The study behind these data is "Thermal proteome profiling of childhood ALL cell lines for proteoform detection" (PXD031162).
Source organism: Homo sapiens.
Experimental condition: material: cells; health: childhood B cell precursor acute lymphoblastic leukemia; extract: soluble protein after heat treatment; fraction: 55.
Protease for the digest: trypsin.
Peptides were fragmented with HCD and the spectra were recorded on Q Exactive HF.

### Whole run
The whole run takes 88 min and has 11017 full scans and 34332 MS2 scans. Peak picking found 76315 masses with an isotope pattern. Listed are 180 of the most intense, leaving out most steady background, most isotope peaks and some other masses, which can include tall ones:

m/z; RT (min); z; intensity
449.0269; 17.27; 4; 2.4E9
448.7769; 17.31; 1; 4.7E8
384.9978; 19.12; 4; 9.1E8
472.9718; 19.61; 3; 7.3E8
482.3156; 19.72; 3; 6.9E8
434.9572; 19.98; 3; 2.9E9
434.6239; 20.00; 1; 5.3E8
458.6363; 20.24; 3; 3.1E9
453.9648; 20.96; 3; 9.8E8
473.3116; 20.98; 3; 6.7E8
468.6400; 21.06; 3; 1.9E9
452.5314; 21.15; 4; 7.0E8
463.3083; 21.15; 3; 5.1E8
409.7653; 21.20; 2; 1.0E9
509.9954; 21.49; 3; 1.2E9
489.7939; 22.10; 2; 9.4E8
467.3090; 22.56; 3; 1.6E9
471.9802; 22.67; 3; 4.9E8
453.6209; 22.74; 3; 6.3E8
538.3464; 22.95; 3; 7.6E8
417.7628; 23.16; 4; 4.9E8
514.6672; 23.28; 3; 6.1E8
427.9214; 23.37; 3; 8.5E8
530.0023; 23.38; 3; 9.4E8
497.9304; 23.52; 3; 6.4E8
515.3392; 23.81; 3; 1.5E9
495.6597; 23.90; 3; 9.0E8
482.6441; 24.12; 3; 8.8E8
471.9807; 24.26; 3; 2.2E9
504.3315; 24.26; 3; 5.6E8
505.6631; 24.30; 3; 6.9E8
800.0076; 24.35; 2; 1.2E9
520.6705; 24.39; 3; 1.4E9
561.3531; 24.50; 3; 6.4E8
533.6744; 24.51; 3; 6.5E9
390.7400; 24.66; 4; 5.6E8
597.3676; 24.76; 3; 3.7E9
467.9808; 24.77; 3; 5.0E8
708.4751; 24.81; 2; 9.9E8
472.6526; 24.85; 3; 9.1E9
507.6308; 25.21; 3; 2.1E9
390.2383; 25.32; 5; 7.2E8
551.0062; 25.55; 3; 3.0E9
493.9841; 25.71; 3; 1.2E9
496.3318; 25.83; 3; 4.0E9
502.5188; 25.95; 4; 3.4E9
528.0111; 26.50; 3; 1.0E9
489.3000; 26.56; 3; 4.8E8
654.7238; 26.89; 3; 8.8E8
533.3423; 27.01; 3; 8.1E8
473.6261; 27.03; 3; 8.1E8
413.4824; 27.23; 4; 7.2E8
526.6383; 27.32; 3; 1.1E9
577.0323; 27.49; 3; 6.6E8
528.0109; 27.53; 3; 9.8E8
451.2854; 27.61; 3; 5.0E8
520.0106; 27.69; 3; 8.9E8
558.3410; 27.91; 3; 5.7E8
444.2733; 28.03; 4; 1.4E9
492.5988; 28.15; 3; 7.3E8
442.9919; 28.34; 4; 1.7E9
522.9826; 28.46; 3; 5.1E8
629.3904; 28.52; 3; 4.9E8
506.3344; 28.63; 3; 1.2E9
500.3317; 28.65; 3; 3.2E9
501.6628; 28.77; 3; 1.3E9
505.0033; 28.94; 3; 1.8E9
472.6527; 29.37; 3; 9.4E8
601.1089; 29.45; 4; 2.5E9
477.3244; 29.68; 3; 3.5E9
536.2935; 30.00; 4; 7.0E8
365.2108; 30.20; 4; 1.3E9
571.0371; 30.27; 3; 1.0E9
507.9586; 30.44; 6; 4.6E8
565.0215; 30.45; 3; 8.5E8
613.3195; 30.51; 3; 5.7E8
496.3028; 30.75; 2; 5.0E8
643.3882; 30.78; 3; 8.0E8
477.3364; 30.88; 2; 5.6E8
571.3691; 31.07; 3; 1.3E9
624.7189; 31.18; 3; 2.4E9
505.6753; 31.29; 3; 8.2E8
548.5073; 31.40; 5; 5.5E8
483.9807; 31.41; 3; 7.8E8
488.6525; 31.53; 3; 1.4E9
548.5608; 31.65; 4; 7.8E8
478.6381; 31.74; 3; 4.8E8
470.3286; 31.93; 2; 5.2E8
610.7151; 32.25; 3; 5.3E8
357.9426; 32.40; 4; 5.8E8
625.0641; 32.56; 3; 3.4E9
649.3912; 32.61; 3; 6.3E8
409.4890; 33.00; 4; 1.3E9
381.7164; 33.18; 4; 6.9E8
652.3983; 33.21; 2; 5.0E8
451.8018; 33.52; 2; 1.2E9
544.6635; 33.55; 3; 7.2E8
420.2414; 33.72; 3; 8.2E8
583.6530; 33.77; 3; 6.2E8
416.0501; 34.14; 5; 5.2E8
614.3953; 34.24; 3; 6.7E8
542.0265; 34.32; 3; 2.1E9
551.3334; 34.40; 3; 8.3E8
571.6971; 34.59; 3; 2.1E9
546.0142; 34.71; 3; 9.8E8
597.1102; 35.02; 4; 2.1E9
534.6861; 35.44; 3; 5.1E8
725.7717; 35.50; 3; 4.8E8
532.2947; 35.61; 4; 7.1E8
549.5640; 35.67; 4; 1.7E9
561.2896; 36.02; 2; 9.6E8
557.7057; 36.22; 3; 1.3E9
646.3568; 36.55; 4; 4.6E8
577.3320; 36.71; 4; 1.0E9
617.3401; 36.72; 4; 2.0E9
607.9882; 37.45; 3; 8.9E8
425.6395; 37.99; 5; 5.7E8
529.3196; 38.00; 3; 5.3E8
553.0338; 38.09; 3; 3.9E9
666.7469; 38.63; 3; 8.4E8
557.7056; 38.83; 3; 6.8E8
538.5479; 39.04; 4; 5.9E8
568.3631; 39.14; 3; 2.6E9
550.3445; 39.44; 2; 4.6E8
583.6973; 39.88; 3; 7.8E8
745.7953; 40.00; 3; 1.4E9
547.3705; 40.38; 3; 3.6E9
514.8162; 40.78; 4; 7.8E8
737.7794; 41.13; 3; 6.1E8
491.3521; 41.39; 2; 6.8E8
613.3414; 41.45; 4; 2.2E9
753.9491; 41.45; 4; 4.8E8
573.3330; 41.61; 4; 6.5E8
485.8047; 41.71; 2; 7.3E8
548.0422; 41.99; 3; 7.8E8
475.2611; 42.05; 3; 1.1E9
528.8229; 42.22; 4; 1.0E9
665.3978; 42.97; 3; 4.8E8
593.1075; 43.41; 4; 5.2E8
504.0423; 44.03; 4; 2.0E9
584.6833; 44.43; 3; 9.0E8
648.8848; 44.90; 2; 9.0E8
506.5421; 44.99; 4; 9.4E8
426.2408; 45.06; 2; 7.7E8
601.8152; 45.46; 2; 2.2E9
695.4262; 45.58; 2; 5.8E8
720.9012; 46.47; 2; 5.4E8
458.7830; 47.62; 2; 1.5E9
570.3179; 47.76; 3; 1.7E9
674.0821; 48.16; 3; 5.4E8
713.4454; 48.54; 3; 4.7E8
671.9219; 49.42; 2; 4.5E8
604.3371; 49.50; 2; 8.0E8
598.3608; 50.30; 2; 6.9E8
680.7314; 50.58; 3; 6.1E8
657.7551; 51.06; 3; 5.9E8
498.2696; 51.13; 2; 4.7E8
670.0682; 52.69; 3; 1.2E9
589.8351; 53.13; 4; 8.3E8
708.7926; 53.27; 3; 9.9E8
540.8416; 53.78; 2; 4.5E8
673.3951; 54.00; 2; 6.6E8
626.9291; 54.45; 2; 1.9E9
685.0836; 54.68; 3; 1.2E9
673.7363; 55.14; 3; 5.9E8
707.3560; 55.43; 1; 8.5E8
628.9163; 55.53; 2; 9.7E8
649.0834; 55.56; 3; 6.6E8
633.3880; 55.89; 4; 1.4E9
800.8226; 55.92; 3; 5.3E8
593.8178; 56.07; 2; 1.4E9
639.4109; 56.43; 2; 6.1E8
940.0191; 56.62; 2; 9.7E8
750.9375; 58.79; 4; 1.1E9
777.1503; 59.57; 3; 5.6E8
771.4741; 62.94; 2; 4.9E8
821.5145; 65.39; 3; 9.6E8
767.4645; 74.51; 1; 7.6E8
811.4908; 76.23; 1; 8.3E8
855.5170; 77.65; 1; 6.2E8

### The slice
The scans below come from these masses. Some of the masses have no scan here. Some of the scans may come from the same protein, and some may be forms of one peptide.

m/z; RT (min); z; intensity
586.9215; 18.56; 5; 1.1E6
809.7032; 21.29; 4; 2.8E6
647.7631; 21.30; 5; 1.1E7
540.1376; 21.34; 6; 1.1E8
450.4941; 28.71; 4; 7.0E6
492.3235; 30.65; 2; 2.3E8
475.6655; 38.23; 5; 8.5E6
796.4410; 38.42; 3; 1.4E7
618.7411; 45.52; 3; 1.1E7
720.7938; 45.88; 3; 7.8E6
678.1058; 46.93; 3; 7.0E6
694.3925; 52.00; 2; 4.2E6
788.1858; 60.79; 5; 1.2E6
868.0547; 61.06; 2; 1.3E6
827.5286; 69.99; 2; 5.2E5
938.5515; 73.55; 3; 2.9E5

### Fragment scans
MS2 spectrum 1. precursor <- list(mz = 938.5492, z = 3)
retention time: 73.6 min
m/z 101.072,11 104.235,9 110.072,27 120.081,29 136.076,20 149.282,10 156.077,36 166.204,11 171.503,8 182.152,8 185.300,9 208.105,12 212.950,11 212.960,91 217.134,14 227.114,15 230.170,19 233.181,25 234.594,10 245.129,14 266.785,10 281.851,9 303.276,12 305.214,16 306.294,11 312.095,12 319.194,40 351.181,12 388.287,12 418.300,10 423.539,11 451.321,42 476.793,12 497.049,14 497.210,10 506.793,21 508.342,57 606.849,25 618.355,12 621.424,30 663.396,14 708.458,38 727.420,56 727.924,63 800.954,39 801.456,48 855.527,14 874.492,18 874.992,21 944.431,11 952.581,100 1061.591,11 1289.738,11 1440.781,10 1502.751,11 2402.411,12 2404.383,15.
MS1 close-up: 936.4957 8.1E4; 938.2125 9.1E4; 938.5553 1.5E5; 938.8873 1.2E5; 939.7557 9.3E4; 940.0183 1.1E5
Candidate peptides: {"(tmtpro)-K(tmtpro)C(cam)DISLQFFLPFSLGK(tmtpro) with an M+1 precursor": "very high, 99%"}
Protein: X-ray repair cross-complementing protein 5 (XRCC5, P13010)
Explained peaks:
101.072 Imm-Q
120.081 Imm-F
305.214 intact tag
451.321 y1
476.793 y6^2
506.793 b3^2
508.342 y2
606.849 b5^2
621.424 y3
663.396 b6^2
708.458 y4
727.420 b7^2
727.924 b7^2 isotope
800.954 b8^2
801.456 b8^2 isotope
855.527 y5
874.492 b9^2
874.992 b9^2 isotope
952.581 y6

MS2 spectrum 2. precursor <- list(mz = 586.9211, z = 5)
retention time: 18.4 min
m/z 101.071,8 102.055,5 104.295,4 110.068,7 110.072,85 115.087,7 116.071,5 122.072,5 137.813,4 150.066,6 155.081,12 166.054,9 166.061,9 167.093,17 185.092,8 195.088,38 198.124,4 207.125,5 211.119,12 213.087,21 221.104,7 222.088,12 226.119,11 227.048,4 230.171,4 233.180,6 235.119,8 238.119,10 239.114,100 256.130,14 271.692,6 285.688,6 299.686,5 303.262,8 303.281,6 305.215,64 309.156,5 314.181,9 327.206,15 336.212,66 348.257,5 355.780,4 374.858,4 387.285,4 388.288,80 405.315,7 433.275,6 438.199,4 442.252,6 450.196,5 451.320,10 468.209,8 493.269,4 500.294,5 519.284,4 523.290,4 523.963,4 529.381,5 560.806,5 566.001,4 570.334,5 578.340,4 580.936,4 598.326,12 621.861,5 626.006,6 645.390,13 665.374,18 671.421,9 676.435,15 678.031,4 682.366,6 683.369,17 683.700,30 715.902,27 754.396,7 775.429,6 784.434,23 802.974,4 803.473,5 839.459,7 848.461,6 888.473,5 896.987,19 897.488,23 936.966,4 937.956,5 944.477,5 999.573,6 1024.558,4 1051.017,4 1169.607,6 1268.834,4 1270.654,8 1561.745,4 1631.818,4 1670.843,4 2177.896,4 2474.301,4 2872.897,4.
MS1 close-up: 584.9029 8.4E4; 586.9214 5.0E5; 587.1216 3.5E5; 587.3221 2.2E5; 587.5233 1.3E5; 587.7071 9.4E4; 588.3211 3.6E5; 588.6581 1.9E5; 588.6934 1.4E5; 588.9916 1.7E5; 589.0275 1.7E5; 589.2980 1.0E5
Candidate peptides: {"THK(tmtpro)PDPGTPQHTSSRPPEPQK(tmtpro)": "very high, 99%"}
Protein: Tight junction protein 2 (TJP2, Q9UDY2)
Explained peaks:
101.071 Imm-Q
102.055 Imm-E
110.072 Imm-H
155.081 int PG
185.092 int PD-CO
198.124 int PQ-CO
211.119 a2
213.087 int PD
221.104 b2-H2O
226.119 int PQ
238.119 int PGT-H2O
239.114 b2
256.130 int PGT
305.215 intact tag
327.206 b3-H2O^2
336.212 b3^2
442.252 b5^2
451.320 y1
468.209 int PDPGT
500.294 y6^2
519.284 b7^2
523.290 y11^3
560.806 b8-H2O^2
578.340 y7^2
598.326 y13^3
621.861 y8^2
645.390 int K(tmtpro)PD
665.374 y9^2
671.421 b3
676.435 y3
682.366 b10^2
683.369 y16^3
683.700 y16^3 isotope
715.902 y10^2
775.429 y11-H2O^2
784.434 y11^2
839.459 y12-H2O^2
848.461 y12^2
888.473 y13-NH3^2
896.987 y13^2
897.488 y13^2 isotope
999.573 y6
1024.558 y16^2
1670.843 b13-H2O

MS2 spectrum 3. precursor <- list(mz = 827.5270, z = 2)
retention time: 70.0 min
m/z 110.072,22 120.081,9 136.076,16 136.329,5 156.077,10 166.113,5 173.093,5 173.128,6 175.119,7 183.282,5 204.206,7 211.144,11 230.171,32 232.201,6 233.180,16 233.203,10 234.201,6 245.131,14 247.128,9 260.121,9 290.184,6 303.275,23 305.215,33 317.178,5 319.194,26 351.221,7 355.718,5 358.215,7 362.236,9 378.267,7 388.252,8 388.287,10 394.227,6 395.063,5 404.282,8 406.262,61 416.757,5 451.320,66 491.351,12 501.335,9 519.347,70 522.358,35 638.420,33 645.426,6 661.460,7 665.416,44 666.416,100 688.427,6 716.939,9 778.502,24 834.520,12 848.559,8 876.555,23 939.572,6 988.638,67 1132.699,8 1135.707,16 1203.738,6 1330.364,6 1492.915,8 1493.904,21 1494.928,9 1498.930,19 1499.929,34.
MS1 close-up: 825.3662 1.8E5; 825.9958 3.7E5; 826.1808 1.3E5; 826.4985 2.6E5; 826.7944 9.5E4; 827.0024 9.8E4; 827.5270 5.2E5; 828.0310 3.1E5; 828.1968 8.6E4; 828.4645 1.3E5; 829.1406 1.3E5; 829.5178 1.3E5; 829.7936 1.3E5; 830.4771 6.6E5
Candidate peptides: {"(tmtpro)-TLFPLIE(me)AK(tmtpro)": "high, 90%"}
Protein: X-ray repair cross-complementing protein 5 (XRCC5, P13010)
Explained peaks:
120.081 Imm-F
211.144 int PL
245.131 int FP
305.215 intact tag
358.215 int LFP
378.267 a1
406.262 b1
451.320 y1
491.351 a2
501.335 b2-H2O
519.347 b2
522.358 y2
638.420 a3
665.416 y3
666.416 b3
778.502 y4
848.559 a5
876.555 b5
988.638 y6
1132.699 b7
1135.707 y7
1203.738 b8

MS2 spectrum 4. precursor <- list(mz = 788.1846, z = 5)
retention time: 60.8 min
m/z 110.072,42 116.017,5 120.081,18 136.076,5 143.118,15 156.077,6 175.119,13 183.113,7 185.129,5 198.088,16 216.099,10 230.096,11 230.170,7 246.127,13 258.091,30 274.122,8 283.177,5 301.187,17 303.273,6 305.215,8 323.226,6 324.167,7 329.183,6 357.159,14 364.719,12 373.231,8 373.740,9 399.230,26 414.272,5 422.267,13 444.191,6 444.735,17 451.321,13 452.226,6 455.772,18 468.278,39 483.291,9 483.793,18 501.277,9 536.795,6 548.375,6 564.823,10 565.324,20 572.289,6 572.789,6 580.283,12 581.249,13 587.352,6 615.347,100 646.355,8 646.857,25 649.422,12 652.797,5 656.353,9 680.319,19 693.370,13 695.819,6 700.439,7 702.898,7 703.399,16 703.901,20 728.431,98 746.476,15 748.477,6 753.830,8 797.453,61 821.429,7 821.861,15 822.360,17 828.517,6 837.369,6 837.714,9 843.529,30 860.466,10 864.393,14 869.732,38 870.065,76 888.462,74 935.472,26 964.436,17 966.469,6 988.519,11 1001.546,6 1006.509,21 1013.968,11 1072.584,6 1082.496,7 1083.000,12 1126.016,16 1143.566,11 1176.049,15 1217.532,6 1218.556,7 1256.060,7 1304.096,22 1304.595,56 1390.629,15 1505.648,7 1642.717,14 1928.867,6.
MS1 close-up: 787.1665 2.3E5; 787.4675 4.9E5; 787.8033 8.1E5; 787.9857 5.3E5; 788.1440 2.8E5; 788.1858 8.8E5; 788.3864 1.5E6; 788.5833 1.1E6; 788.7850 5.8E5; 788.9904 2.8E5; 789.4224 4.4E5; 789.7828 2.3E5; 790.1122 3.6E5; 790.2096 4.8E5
Candidate peptides: {"(tmtpro)-YFLC(cam)LASGIPC(cam)VSHVWVHDSC(cam)HANQLQNYR with an M+1 precursor": "very high, 99%"}
Protein: TP53-binding protein 1 (TP53BP1, Q12888)
Explained peaks:
110.072 Imm-H
120.081 Imm-F
136.076 Imm-Y
175.119 y1
185.129 int LA
198.088 int ASG-H2O
216.099 int ASG
230.096 int PC(cam)-CO
246.127 int LC(cam)-CO
258.091 int PC(cam)
274.122 int LC(cam)
305.215 intact tag
324.167 int VSH
329.183 int LASG
357.159 int PC(cam)V
444.191 int PC(cam)VS
452.226 y3
468.278 b1
572.289 y9^2
572.789 y9^2 isotope
580.283 y4
581.249 int PC(cam)VSH
587.352 a2
615.347 b2
680.319 int PC(cam)VSHV
693.370 y5
695.819 y11^2
700.439 a3
728.431 b3
821.429 y6
821.861 y13^2
822.360 y13^2 isotope
860.466 a4
869.732 y21^3
870.065 y21^3 isotope
888.462 b4
935.472 y7
964.436 y15^2
1001.546 b5
1006.509 y8
1013.968 y16^2
1072.584 b6
1082.496 y17^2
1083.000 y17^2 isotope
1126.016 y18^2
1143.566 y9
1304.096 y21^2
1304.595 y21^2 isotope
1390.629 y11
1505.648 y12
1642.717 y13

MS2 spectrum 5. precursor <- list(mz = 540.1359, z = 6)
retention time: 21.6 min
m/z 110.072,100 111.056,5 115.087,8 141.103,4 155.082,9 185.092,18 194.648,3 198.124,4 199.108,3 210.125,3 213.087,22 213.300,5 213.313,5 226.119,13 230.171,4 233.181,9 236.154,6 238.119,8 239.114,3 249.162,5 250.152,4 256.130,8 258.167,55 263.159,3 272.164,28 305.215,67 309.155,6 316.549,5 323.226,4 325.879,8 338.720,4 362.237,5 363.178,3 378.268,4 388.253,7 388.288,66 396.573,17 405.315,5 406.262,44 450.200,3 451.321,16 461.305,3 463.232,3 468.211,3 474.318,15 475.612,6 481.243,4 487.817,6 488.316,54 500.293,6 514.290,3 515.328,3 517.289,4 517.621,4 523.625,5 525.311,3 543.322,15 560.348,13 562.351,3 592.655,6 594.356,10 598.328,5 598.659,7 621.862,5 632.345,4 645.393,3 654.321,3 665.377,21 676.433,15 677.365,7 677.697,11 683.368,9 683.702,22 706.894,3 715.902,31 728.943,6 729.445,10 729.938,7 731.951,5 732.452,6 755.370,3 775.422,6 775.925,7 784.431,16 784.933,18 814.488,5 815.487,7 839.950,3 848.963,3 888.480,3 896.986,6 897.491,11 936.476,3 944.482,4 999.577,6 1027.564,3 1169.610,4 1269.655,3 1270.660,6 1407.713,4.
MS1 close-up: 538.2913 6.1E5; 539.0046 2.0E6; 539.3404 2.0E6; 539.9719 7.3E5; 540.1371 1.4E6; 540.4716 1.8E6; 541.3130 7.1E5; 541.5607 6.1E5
Candidate peptides: {"(tmtpro)-THK(tmtpro)PDPGTPQHTSSRPPEPQK(tmtpro) with an M+1 precursor": "moderate, 80%", "(tmtpro)-THK(tmtpro)PDPGTPQ(deam)HTSSRPPEPQK(tmtpro)": "very low, 10%"}
The extra dalton could be deamidation or an isotope peak.
Protein: Tight junction protein 2 (TJP2, Q9UDY2)
Explained peaks under the best match:
110.072 Imm-H
155.082 int PG
185.092 int PD-CO
198.124 int PQ-CO
199.108 int TP
213.087 int PD
226.119 int PQ
238.119 int PGT-H2O
239.114 int HT
256.130 int PGT
263.159 b2-H2O^2
272.164 b2^2
305.215 intact tag
325.879 b3^3
338.720 y3^2
363.178 int PQH
378.268 a1
396.573 b5^3
406.262 b1
451.321 y1
468.211 int PDPGT
481.243 int PGTPQ
488.316 b3^2
500.293 y6^2
515.328 a2
525.311 b2-H2O
543.322 b2
562.351 y2-NH3
594.356 b5^2
598.328 y13^3
598.659 y13^3 isotope
621.862 y8^2
645.393 int K(tmtpro)PD
665.377 y9^2
676.433 y3
683.368 y16^3
683.702 y16^3 isotope
706.894 y10-H2O^2
715.902 y10^2
775.422 y11-H2O^2
775.925 y11-H2O^2 isotope
784.431 y11^2
784.933 y11^2 isotope
839.950 y12-NH3^2
888.480 y13-NH3^2
896.986 y13^2
897.491 y13^2 isotope
999.577 y6

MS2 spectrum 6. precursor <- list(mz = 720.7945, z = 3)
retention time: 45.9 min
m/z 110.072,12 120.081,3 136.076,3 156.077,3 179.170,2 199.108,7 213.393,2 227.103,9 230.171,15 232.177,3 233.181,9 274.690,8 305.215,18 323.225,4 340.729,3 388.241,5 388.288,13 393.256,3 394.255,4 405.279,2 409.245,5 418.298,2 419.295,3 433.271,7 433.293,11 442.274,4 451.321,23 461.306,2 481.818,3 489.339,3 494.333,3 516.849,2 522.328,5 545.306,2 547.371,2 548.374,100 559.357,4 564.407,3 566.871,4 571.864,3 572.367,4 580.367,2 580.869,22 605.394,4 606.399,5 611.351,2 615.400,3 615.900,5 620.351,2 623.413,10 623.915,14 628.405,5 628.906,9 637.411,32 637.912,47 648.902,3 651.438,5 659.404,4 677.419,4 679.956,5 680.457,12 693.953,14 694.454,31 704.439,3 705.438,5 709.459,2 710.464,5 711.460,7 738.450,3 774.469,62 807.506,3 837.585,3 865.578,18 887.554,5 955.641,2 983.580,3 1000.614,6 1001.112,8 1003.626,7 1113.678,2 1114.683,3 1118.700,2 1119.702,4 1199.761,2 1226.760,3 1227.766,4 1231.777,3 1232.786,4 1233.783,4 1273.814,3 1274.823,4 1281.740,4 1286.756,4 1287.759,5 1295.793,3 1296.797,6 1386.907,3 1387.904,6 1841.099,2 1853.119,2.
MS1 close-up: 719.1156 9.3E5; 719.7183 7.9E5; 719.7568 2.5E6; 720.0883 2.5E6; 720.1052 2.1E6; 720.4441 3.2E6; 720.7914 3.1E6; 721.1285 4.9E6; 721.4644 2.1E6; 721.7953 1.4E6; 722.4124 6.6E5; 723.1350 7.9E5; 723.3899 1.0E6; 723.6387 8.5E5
Candidate peptides: {"(tmtpro)-QK(tmtpro)PPTLIPEPK(tmtpro)": "very high, 99%"}
Protein: Probable JmjC domain-containing histone demethylation protein 2C (JMJD1C, Q15652)
Explained peaks:
199.108 int PT
227.103 int PE
274.690 y2^2
305.215 intact tag
405.279 a1
409.245 int PPTL
433.271 b1
433.293 b2^2
451.321 y1
481.818 b3^2
522.328 int PPTLI
548.374 y2
571.864 b5-H2O^2
580.869 b5^2
628.405 b6-H2O^2
637.411 b6^2
637.912 b6^2 isotope
659.404 y3-H2O
677.419 y3
693.953 b7^2
774.469 y4
837.585 a2
865.578 b2
887.554 y5
1273.814 b6
1295.793 y9
1386.907 b7

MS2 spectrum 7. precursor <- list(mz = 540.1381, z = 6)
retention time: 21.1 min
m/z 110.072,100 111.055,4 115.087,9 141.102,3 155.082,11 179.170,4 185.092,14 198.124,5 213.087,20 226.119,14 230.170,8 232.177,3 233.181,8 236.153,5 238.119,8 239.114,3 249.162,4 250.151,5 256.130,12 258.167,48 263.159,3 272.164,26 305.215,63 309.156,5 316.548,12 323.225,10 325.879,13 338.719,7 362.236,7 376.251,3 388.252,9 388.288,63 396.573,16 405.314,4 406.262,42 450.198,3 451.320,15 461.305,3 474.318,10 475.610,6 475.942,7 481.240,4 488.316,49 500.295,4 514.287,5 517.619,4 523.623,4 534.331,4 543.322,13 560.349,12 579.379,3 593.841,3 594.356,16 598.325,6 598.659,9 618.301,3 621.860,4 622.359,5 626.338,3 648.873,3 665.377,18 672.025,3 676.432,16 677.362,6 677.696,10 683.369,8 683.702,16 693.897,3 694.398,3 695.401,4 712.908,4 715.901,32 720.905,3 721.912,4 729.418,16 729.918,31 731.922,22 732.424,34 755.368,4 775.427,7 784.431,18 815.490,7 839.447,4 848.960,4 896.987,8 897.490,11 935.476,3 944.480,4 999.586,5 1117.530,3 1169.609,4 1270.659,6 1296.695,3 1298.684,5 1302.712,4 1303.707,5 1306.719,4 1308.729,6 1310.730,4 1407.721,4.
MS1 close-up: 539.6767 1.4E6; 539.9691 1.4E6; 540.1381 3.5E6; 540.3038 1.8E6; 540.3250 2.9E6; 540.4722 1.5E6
Candidate peptides: {"(tmtpro)-THK(tmtpro)PDPGTPQHTSSRPPEPQK(tmtpro) with an M+1 precursor": "very high, 99%"}
Protein: Tight junction protein 2 (TJP2, Q9UDY2)
Explained peaks:
110.072 Imm-H
238.119 int PGT-H2O
256.130 int PGT
263.159 b2-H2O^2
272.164 b2^2
305.215 intact tag
325.879 b3^3
338.719 y3^2
396.573 b5^3
406.262 b1
451.320 y1
481.240 int PGTPQ
488.316 b3^2
500.295 y6^2
543.322 b2
579.379 y2
594.356 b5^2
598.325 y13^3
598.659 y13^3 isotope
618.301 int PGTPQH
621.860 y8^2
622.359 y8^2 isotope
665.377 y9^2
676.432 y3
683.369 y16^3
683.702 y16^3 isotope
712.908 b8-H2O^2
715.901 y10^2
721.912 b8^2
775.427 y11-H2O^2
784.431 y11^2
839.447 y12-H2O^2
896.987 y13^2
897.490 y13^2 isotope
999.586 y6

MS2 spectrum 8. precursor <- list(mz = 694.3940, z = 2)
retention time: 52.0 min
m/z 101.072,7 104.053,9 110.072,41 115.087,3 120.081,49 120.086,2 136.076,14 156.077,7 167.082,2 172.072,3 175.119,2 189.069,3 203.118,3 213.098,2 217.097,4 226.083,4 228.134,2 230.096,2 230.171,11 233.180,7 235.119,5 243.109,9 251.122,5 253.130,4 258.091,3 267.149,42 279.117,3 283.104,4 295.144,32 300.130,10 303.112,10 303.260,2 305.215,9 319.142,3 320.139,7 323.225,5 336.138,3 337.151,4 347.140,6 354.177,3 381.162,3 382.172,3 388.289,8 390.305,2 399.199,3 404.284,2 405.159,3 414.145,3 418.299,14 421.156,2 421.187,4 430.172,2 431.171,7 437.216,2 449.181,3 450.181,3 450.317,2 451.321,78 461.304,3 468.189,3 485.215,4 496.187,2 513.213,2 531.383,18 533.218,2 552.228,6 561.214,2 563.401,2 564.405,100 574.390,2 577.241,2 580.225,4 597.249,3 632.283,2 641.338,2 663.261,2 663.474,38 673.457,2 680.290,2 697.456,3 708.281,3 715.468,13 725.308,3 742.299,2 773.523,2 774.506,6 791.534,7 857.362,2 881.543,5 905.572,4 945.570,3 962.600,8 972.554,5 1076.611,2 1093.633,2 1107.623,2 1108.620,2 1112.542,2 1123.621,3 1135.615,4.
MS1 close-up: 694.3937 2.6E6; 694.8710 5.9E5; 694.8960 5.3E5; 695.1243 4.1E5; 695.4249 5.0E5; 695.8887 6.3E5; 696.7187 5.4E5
Candidate peptides: {"FFMGNQVLK(tmtpro)": "very high, 99%"}
Protein: X-ray repair cross-complementing protein 5 (XRCC5, P13010)
Explained peaks:
101.072 Imm-Q
104.053 Imm-M
120.081 Imm-F
172.072 int GN
189.069 int MG
228.134 int QV
243.109 int NQ
251.122 int FM-CO
267.149 a2
279.117 int FM
295.144 b2
300.130 int GNQ
303.112 int MGN
305.215 intact tag
336.138 int FMG
399.199 int GNQV
431.171 int MGNQ
450.181 int FMGN
451.321 y1
564.405 y2
580.225 b5-NH3
597.249 b5
663.474 y3
708.281 b6-NH3
725.308 b6
773.523 y4-H2O
774.506 y4-NH3
791.534 y4
905.572 y5
945.570 y6-NH3
962.600 y6
1076.611 y7-NH3
1093.633 y7

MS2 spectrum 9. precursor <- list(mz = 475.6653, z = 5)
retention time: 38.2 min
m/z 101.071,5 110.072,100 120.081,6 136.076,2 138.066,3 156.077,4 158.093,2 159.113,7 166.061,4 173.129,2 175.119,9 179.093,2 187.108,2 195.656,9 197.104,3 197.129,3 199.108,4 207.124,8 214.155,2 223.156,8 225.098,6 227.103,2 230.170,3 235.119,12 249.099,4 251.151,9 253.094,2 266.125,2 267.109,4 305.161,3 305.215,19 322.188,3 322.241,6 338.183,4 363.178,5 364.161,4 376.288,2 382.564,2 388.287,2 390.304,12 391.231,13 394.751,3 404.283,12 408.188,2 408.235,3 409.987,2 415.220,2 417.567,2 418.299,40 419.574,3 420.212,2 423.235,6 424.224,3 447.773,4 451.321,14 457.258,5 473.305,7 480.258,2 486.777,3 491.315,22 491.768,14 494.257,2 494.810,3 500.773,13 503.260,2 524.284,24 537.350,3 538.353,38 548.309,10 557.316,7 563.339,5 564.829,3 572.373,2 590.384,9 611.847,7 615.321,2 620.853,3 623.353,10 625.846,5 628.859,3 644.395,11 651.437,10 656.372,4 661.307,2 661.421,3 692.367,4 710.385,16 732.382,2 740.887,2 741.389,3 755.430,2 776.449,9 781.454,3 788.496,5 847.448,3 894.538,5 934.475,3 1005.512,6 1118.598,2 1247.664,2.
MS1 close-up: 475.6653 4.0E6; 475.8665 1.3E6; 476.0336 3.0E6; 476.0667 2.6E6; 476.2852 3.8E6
Candidate peptides: {"(tmtpro)-IPEHLPHQIASHSVTTFR": "very high, 99%"}
Protein: Probable JmjC domain-containing histone demethylation protein 2C (JMJD1C, Q15652)
Explained peaks:
101.071 Imm-Q
110.072 Imm-H
120.081 Imm-F
158.093 y1-NH3
159.113 int SV-CO
175.119 y1
187.108 int SV
197.104 int SH-CO
199.108 int PE-CO
207.124 int PH-CO
223.156 int HL-CO
225.098 int SH
227.103 int PE
235.119 int PH
249.099 int EH-H2O
251.151 int HL
266.125 int HQ
267.109 int EH
305.161 y2-NH3
305.215 intact tag
322.188 y2
363.178 int PHQ
364.161 int PEH
390.304 a1
391.231 b4^2
415.220 y7-H2O^2
418.299 b1
419.574 b8^3
423.235 y3
424.224 y7^2
447.773 b5^2
494.257 y13^3
503.260 y9^2
524.284 y4
564.829 b7^2
615.321 y11-NH3^2
623.353 y5
628.859 b8^2
644.395 b3
692.367 y12^2
710.385 y6
740.887 y13^2
741.389 y13^2 isotope
755.430 b11-H2O^2
781.454 b4
847.448 y7
894.538 b5
934.475 y8
1005.512 y9
1118.598 y10
Further peaks fit a co-eluting peptide: (tmtpro)-VSVADHSLHLSK(tmtpro) (4+), giving y1 451.321, b2 491.315, y2 538.353, b3 590.384, y3 651.437, b4 661.421, b5 776.449, y4 788.496

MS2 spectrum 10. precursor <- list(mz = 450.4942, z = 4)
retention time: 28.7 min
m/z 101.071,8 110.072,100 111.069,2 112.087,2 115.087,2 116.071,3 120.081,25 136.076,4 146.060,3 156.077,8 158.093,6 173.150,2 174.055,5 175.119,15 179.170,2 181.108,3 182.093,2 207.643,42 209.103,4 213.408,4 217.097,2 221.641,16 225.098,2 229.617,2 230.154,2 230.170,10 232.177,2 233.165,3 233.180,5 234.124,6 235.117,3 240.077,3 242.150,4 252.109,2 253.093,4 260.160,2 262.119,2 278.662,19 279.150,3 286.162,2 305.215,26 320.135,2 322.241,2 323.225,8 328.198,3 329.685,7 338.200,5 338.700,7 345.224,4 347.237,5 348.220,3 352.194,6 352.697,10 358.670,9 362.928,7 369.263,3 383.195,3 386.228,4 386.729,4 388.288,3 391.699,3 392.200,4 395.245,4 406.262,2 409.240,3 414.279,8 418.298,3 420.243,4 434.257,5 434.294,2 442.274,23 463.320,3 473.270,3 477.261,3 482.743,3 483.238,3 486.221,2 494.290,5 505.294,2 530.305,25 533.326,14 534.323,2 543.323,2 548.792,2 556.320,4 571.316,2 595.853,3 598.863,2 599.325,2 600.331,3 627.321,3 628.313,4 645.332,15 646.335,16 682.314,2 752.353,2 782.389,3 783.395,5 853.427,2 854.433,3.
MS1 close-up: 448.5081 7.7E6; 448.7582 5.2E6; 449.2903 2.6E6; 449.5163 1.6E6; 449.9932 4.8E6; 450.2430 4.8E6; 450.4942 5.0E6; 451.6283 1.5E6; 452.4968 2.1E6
Candidate peptides: unidentified

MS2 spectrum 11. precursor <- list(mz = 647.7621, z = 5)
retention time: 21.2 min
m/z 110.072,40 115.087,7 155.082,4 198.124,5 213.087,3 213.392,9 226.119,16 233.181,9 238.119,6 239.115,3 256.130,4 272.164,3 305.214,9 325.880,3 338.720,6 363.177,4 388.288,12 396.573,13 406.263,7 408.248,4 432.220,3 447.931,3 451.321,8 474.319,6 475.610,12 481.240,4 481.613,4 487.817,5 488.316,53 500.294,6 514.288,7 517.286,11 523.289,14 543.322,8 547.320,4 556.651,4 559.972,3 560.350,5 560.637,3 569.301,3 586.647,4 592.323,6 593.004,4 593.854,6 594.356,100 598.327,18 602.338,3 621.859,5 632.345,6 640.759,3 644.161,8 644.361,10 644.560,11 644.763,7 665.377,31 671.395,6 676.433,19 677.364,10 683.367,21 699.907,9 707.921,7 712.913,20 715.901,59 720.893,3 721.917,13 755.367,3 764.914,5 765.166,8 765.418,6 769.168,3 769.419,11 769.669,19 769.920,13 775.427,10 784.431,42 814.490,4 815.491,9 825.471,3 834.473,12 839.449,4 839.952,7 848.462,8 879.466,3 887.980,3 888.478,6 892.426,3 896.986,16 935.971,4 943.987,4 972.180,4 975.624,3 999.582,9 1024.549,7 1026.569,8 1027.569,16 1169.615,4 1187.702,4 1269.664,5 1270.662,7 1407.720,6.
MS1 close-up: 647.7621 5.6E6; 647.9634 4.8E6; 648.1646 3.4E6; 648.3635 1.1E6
Compared with scan 2, the neutral mass is about 304.20 Da heavier. Recurring here: scan 2's y10^2, y11^2, y11^3, y12^2, y13^2, y13^3, y16^2 and y16^3. Moved by the same mass, divided by the ion's charge: scan 2's b2 to 543.322, b3 to 975.624, b3^2 to 488.316, b5^2 to 594.356, b7^2 to 671.395.
Candidate peptides: {"(tmtpro)-THK(tmtpro)PDPGTPQHTSSRPPEPQK(tmtpro)": "very high, 99%"}
Protein: Tight junction protein 2 (TJP2, Q9UDY2)
Explained peaks:
110.072 Imm-H
155.082 int PG
198.124 int PQ-CO
213.087 int PD
226.119 int PQ
238.119 int PGT-H2O
239.115 int HT
256.130 int PGT
272.164 b2^2
305.214 intact tag
325.880 b3^3
338.720 y3^2
363.177 int PQH
396.573 b5^3
406.263 b1
432.220 int TSSR
447.931 b7^3
451.321 y1
481.240 int PGTPQ
481.613 b8^3
488.316 b3^2
500.294 y6^2
523.289 y11^3
543.322 b2
556.651 b10^3
594.356 b5^2
598.327 y13^3
602.338 b11^3
621.859 y8^2
644.161 p-H2O^5
644.361 p-NH3^5
644.560 p-NH3^5 isotope
644.763 p-NH3^5 2nd isotope
665.377 y9^2
671.395 b7^2
676.433 y3
683.367 y16^3
712.913 b8-H2O^2
715.901 y10^2
721.917 b8^2
775.427 y11-H2O^2
784.431 y11^2
825.471 b10-H2O^2
834.473 b10^2
839.449 y12-H2O^2
839.952 y12-NH3^2
848.462 y12^2
887.980 y13-H2O^2
888.478 y13-NH3^2
896.986 y13^2
975.624 b3
999.582 y6
1024.549 y16^2
1187.702 b5

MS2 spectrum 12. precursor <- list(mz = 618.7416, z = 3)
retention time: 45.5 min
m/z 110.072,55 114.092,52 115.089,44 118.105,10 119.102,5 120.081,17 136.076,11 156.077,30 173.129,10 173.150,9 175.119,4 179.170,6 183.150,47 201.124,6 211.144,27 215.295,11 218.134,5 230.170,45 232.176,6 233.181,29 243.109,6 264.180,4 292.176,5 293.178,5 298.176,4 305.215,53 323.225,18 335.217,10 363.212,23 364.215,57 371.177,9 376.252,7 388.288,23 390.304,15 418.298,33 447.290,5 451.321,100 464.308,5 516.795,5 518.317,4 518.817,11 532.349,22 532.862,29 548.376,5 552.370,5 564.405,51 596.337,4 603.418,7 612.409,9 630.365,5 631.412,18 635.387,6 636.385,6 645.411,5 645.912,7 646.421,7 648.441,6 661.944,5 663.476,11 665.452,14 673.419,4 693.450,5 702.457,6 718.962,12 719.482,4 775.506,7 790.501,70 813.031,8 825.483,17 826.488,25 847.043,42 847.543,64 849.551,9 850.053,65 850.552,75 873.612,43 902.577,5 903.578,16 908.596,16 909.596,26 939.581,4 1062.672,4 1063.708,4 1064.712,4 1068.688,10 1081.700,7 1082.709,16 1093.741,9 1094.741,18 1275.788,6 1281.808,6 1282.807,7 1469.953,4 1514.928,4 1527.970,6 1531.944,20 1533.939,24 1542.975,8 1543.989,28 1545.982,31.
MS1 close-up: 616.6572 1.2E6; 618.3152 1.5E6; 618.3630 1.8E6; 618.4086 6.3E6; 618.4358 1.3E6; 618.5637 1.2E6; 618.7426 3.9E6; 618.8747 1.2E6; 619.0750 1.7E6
Candidate peptides: {"(tmtpro)-INVK(tmtpro)PELK(tmtpro) with an M+1 precursor": "very high, 99%"}
Protein: Probable JmjC domain-containing histone demethylation protein 2C (JMJD1C, Q15652)
Explained peaks:
305.215 intact tag
390.304 a1
418.298 b1
451.321 y1
532.349 b2
564.405 y2
603.418 a3
612.409 p-H2O^3
631.412 b3
645.411 b6^2
645.912 b6^2 isotope
693.450 y3
790.501 y4
1063.708 b4
1064.712 b4 isotope

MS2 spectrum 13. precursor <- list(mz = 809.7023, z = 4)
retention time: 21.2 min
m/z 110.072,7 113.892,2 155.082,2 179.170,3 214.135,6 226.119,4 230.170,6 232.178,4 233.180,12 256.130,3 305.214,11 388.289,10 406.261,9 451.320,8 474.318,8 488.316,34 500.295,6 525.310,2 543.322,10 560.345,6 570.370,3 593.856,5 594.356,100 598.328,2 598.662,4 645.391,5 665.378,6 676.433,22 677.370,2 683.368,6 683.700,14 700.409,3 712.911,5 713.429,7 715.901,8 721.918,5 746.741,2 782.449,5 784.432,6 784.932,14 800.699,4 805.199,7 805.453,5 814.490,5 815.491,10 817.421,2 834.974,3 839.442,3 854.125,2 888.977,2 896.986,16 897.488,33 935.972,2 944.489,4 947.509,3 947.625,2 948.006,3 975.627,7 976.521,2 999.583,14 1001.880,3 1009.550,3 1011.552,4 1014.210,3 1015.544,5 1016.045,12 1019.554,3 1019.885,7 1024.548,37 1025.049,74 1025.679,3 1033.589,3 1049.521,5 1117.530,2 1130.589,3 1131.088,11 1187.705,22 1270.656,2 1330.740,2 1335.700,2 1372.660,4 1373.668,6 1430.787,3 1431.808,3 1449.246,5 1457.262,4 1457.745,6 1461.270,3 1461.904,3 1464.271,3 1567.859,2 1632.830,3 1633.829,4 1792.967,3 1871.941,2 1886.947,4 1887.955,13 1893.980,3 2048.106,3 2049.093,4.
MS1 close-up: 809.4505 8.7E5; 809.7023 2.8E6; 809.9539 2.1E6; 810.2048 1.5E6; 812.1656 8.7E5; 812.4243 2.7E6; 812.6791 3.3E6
Candidate peptides: {"(tmtpro)-THK(tmtpro)PDPGTPQHTSSRPPEPQK(tmtpro) with an M+1 precursor": "very high, 99%"}
Protein: Tight junction protein 2 (TJP2, Q9UDY2)
Explained peaks:
110.072 Imm-H
155.082 int PG
226.119 int PQ
256.130 int PGT
305.214 intact tag
406.261 b1
451.320 y1
488.316 b3^2
500.295 y6^2
525.310 b2-H2O
543.322 b2
570.370 int HK(tmtpro)
594.356 b5^2
598.328 y13^3
598.662 y13^3 isotope
645.391 int K(tmtpro)PD
665.378 y9^2
676.433 y3
683.368 y16^3
683.700 y16^3 isotope
712.911 b8-H2O^2
715.901 y10^2
721.918 b8^2
782.449 int HK(tmtpro)PD
784.432 y11^2
784.932 y11^2 isotope
805.199 p-NH3^4
805.453 p-NH3^4 isotope
896.986 y13^2
897.488 y13^2 isotope
947.509 y14^2
947.625 a3
948.006 y14^2 isotope
975.627 b3
999.583 y6
1015.544 y16-H2O^2
1016.045 y16-H2O^2 isotope
1024.548 y16^2
1025.049 y16^2 isotope
1130.589 y18^2
1131.088 y18^2 isotope
1187.705 b5
1430.787 y10
1567.859 y11
1792.967 y13
2048.106 y16
2049.093 y16 isotope

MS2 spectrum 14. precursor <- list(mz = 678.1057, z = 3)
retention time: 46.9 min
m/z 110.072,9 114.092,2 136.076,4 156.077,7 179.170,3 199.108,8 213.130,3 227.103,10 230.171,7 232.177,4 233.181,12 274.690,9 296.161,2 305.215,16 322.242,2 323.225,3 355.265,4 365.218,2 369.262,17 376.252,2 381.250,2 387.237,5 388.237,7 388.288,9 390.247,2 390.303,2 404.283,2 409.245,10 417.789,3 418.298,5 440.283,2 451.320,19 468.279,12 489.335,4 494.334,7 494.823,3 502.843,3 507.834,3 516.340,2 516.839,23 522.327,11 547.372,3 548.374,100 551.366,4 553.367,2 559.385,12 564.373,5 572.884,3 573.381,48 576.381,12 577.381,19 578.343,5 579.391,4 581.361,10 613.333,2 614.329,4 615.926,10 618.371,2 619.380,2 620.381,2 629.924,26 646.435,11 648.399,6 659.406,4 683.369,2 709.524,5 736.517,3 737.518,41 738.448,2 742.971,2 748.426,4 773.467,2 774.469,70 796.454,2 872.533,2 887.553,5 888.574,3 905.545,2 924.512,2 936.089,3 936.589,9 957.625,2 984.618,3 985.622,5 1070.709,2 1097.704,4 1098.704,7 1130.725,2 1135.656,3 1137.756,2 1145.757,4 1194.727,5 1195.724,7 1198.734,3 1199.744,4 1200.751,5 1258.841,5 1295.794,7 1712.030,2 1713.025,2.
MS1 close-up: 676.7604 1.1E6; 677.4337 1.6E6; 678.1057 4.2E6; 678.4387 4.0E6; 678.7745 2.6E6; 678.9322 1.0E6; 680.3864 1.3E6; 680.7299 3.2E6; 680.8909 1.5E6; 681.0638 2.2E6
Against scan 6, this peptide measures about 128.07 Da lighter. Shared peaks include that scan's y1, y2, y2^2, y4, y5 and y9. Moved by the same mass, divided by the ion's charge: that scan's b2 to 737.518 (b1 here), b2^2 to 369.262 (b1^2 here), b3^2 to 417.789 (b2^2 here), b5^2 to 516.839 (b4^2 here), b6 to 1145.757 (b5 here).
Candidate peptides: {"(tmtpro)-K(tmtpro)PPTLIPEPK(tmtpro)": "very high, 99%"}
Protein: Probable JmjC domain-containing histone demethylation protein 2C (JMJD1C, Q15652)
Explained peaks:
199.108 int PT
227.103 int PE
274.690 y2^2
296.161 int PPT
305.215 intact tag
369.262 b1^2
409.245 int PPTL
417.789 b2^2
451.320 y1
507.834 b4-H2O^2
516.839 b4^2
522.327 int PPTLI
548.374 y2
564.373 b5-H2O^2
573.381 b5^2
619.380 int PPTLIP
629.924 b6^2
648.399 y9^2
659.406 y3-H2O
709.524 a1
737.518 b1
742.971 b8^2
774.469 y4
887.553 y5
1145.757 b5
1198.734 y8
1199.744 y8 isotope
1200.751 y8 2nd isotope
1258.841 b6
1295.794 y9

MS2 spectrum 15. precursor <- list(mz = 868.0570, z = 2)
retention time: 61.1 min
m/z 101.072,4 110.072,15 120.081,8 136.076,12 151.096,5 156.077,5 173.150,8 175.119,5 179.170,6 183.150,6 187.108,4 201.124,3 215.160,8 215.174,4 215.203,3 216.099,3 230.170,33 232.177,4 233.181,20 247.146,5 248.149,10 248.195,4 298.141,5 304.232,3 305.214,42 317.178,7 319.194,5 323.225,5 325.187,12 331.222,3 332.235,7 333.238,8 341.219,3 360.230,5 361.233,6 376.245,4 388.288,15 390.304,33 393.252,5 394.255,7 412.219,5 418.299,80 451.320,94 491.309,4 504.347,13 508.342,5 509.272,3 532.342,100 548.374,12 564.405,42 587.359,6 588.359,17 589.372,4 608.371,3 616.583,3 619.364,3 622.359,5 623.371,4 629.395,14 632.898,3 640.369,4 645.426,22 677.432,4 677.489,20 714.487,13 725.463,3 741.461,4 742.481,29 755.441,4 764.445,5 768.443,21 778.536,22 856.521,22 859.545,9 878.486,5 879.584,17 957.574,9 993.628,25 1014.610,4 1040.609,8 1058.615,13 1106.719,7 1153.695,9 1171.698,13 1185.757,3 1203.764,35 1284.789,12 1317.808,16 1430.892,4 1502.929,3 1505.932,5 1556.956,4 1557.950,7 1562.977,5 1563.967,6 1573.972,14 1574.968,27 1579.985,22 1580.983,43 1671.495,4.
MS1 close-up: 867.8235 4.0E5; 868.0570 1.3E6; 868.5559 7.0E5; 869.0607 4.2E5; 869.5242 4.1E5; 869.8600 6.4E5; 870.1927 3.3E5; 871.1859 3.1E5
Candidate peptides: {"(tmtpro)-LNPINTTLLK(tmtpro)": "very high, 99%"}
Protein: Protein NDRG3 (NDRG3, Q9UGV2)
Explained peaks:
216.099 int NT
305.214 intact tag
325.187 int NPI
390.304 a1
418.299 b1
451.320 y1
504.347 a2
532.342 b2
564.405 y2
629.395 b3
640.369 int PINTTL
677.489 y3
714.487 a4
742.481 b4
778.536 y4
856.521 b5
859.545 p-NH3^2
879.584 y5
957.574 b6
993.628 y6
1040.609 b7-H2O
1058.615 b7
1106.719 y7
1153.695 b8-H2O
1171.698 b8
1185.757 y8-H2O
1203.764 y8
1284.789 b9
1317.808 y9

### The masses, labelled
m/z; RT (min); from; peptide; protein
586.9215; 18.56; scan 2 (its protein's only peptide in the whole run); THK(tmtpro)PDPGTPQHTSSRPPEPQK(tmtpro); TJP2 (rests on one peptide)
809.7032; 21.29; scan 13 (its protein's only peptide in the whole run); (tmtpro)-THK(tmtpro)PDPGTPQHTSSRPPEPQK(tmtpro) with an M+1 precursor; TJP2 (rests on one peptide)
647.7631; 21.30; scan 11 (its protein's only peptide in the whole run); (tmtpro)-THK(tmtpro)PDPGTPQHTSSRPPEPQK(tmtpro); TJP2 (rests on one peptide)
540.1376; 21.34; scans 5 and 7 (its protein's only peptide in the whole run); (tmtpro)-THK(tmtpro)PDPGTPQHTSSRPPEPQK(tmtpro) with an M+1 precursor; TJP2 (rests on one peptide)
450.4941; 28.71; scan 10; unlabelled; -
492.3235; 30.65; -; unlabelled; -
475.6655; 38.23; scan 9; (tmtpro)-IPEHLPHQIASHSVTTFR; JMJD1C
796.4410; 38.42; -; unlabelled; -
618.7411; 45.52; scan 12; (tmtpro)-INVK(tmtpro)PELK(tmtpro) with an M+1 precursor; JMJD1C
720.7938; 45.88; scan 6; (tmtpro)-QK(tmtpro)PPTLIPEPK(tmtpro); JMJD1C
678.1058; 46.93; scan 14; (tmtpro)-K(tmtpro)PPTLIPEPK(tmtpro); JMJD1C
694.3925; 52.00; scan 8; FFMGNQVLK(tmtpro); XRCC5
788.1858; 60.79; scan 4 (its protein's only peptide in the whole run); (tmtpro)-YFLC(cam)LASGIPC(cam)VSHVWVHDSC(cam)HANQLQNYR with an M+1 precursor; TP53BP1 (rests on one peptide)
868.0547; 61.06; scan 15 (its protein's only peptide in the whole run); (tmtpro)-LNPINTTLLK(tmtpro); NDRG3 (rests on one peptide)
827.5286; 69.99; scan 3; (tmtpro)-TLFPLIE(me)AK(tmtpro); XRCC5
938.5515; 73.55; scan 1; (tmtpro)-K(tmtpro)C(cam)DISLQFFLPFSLGK(tmtpro) with an M+1 precursor; XRCC5

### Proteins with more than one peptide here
- Scans 1, 3 and 8: 3 peptides of X-ray repair cross-complementing protein 5 (XRCC5, P13010). These scans cover residues 156-171, 355-363 and 535-543 of its 732 residues.
- Scans 6, 9, 12 and 14: 4 peptides of Probable JmjC domain-containing histone demethylation protein 2C (JMJD1C, Q15652). These scans cover residues 1163-1180, 1248-1258 and 2129-2136 of its 2540 residues.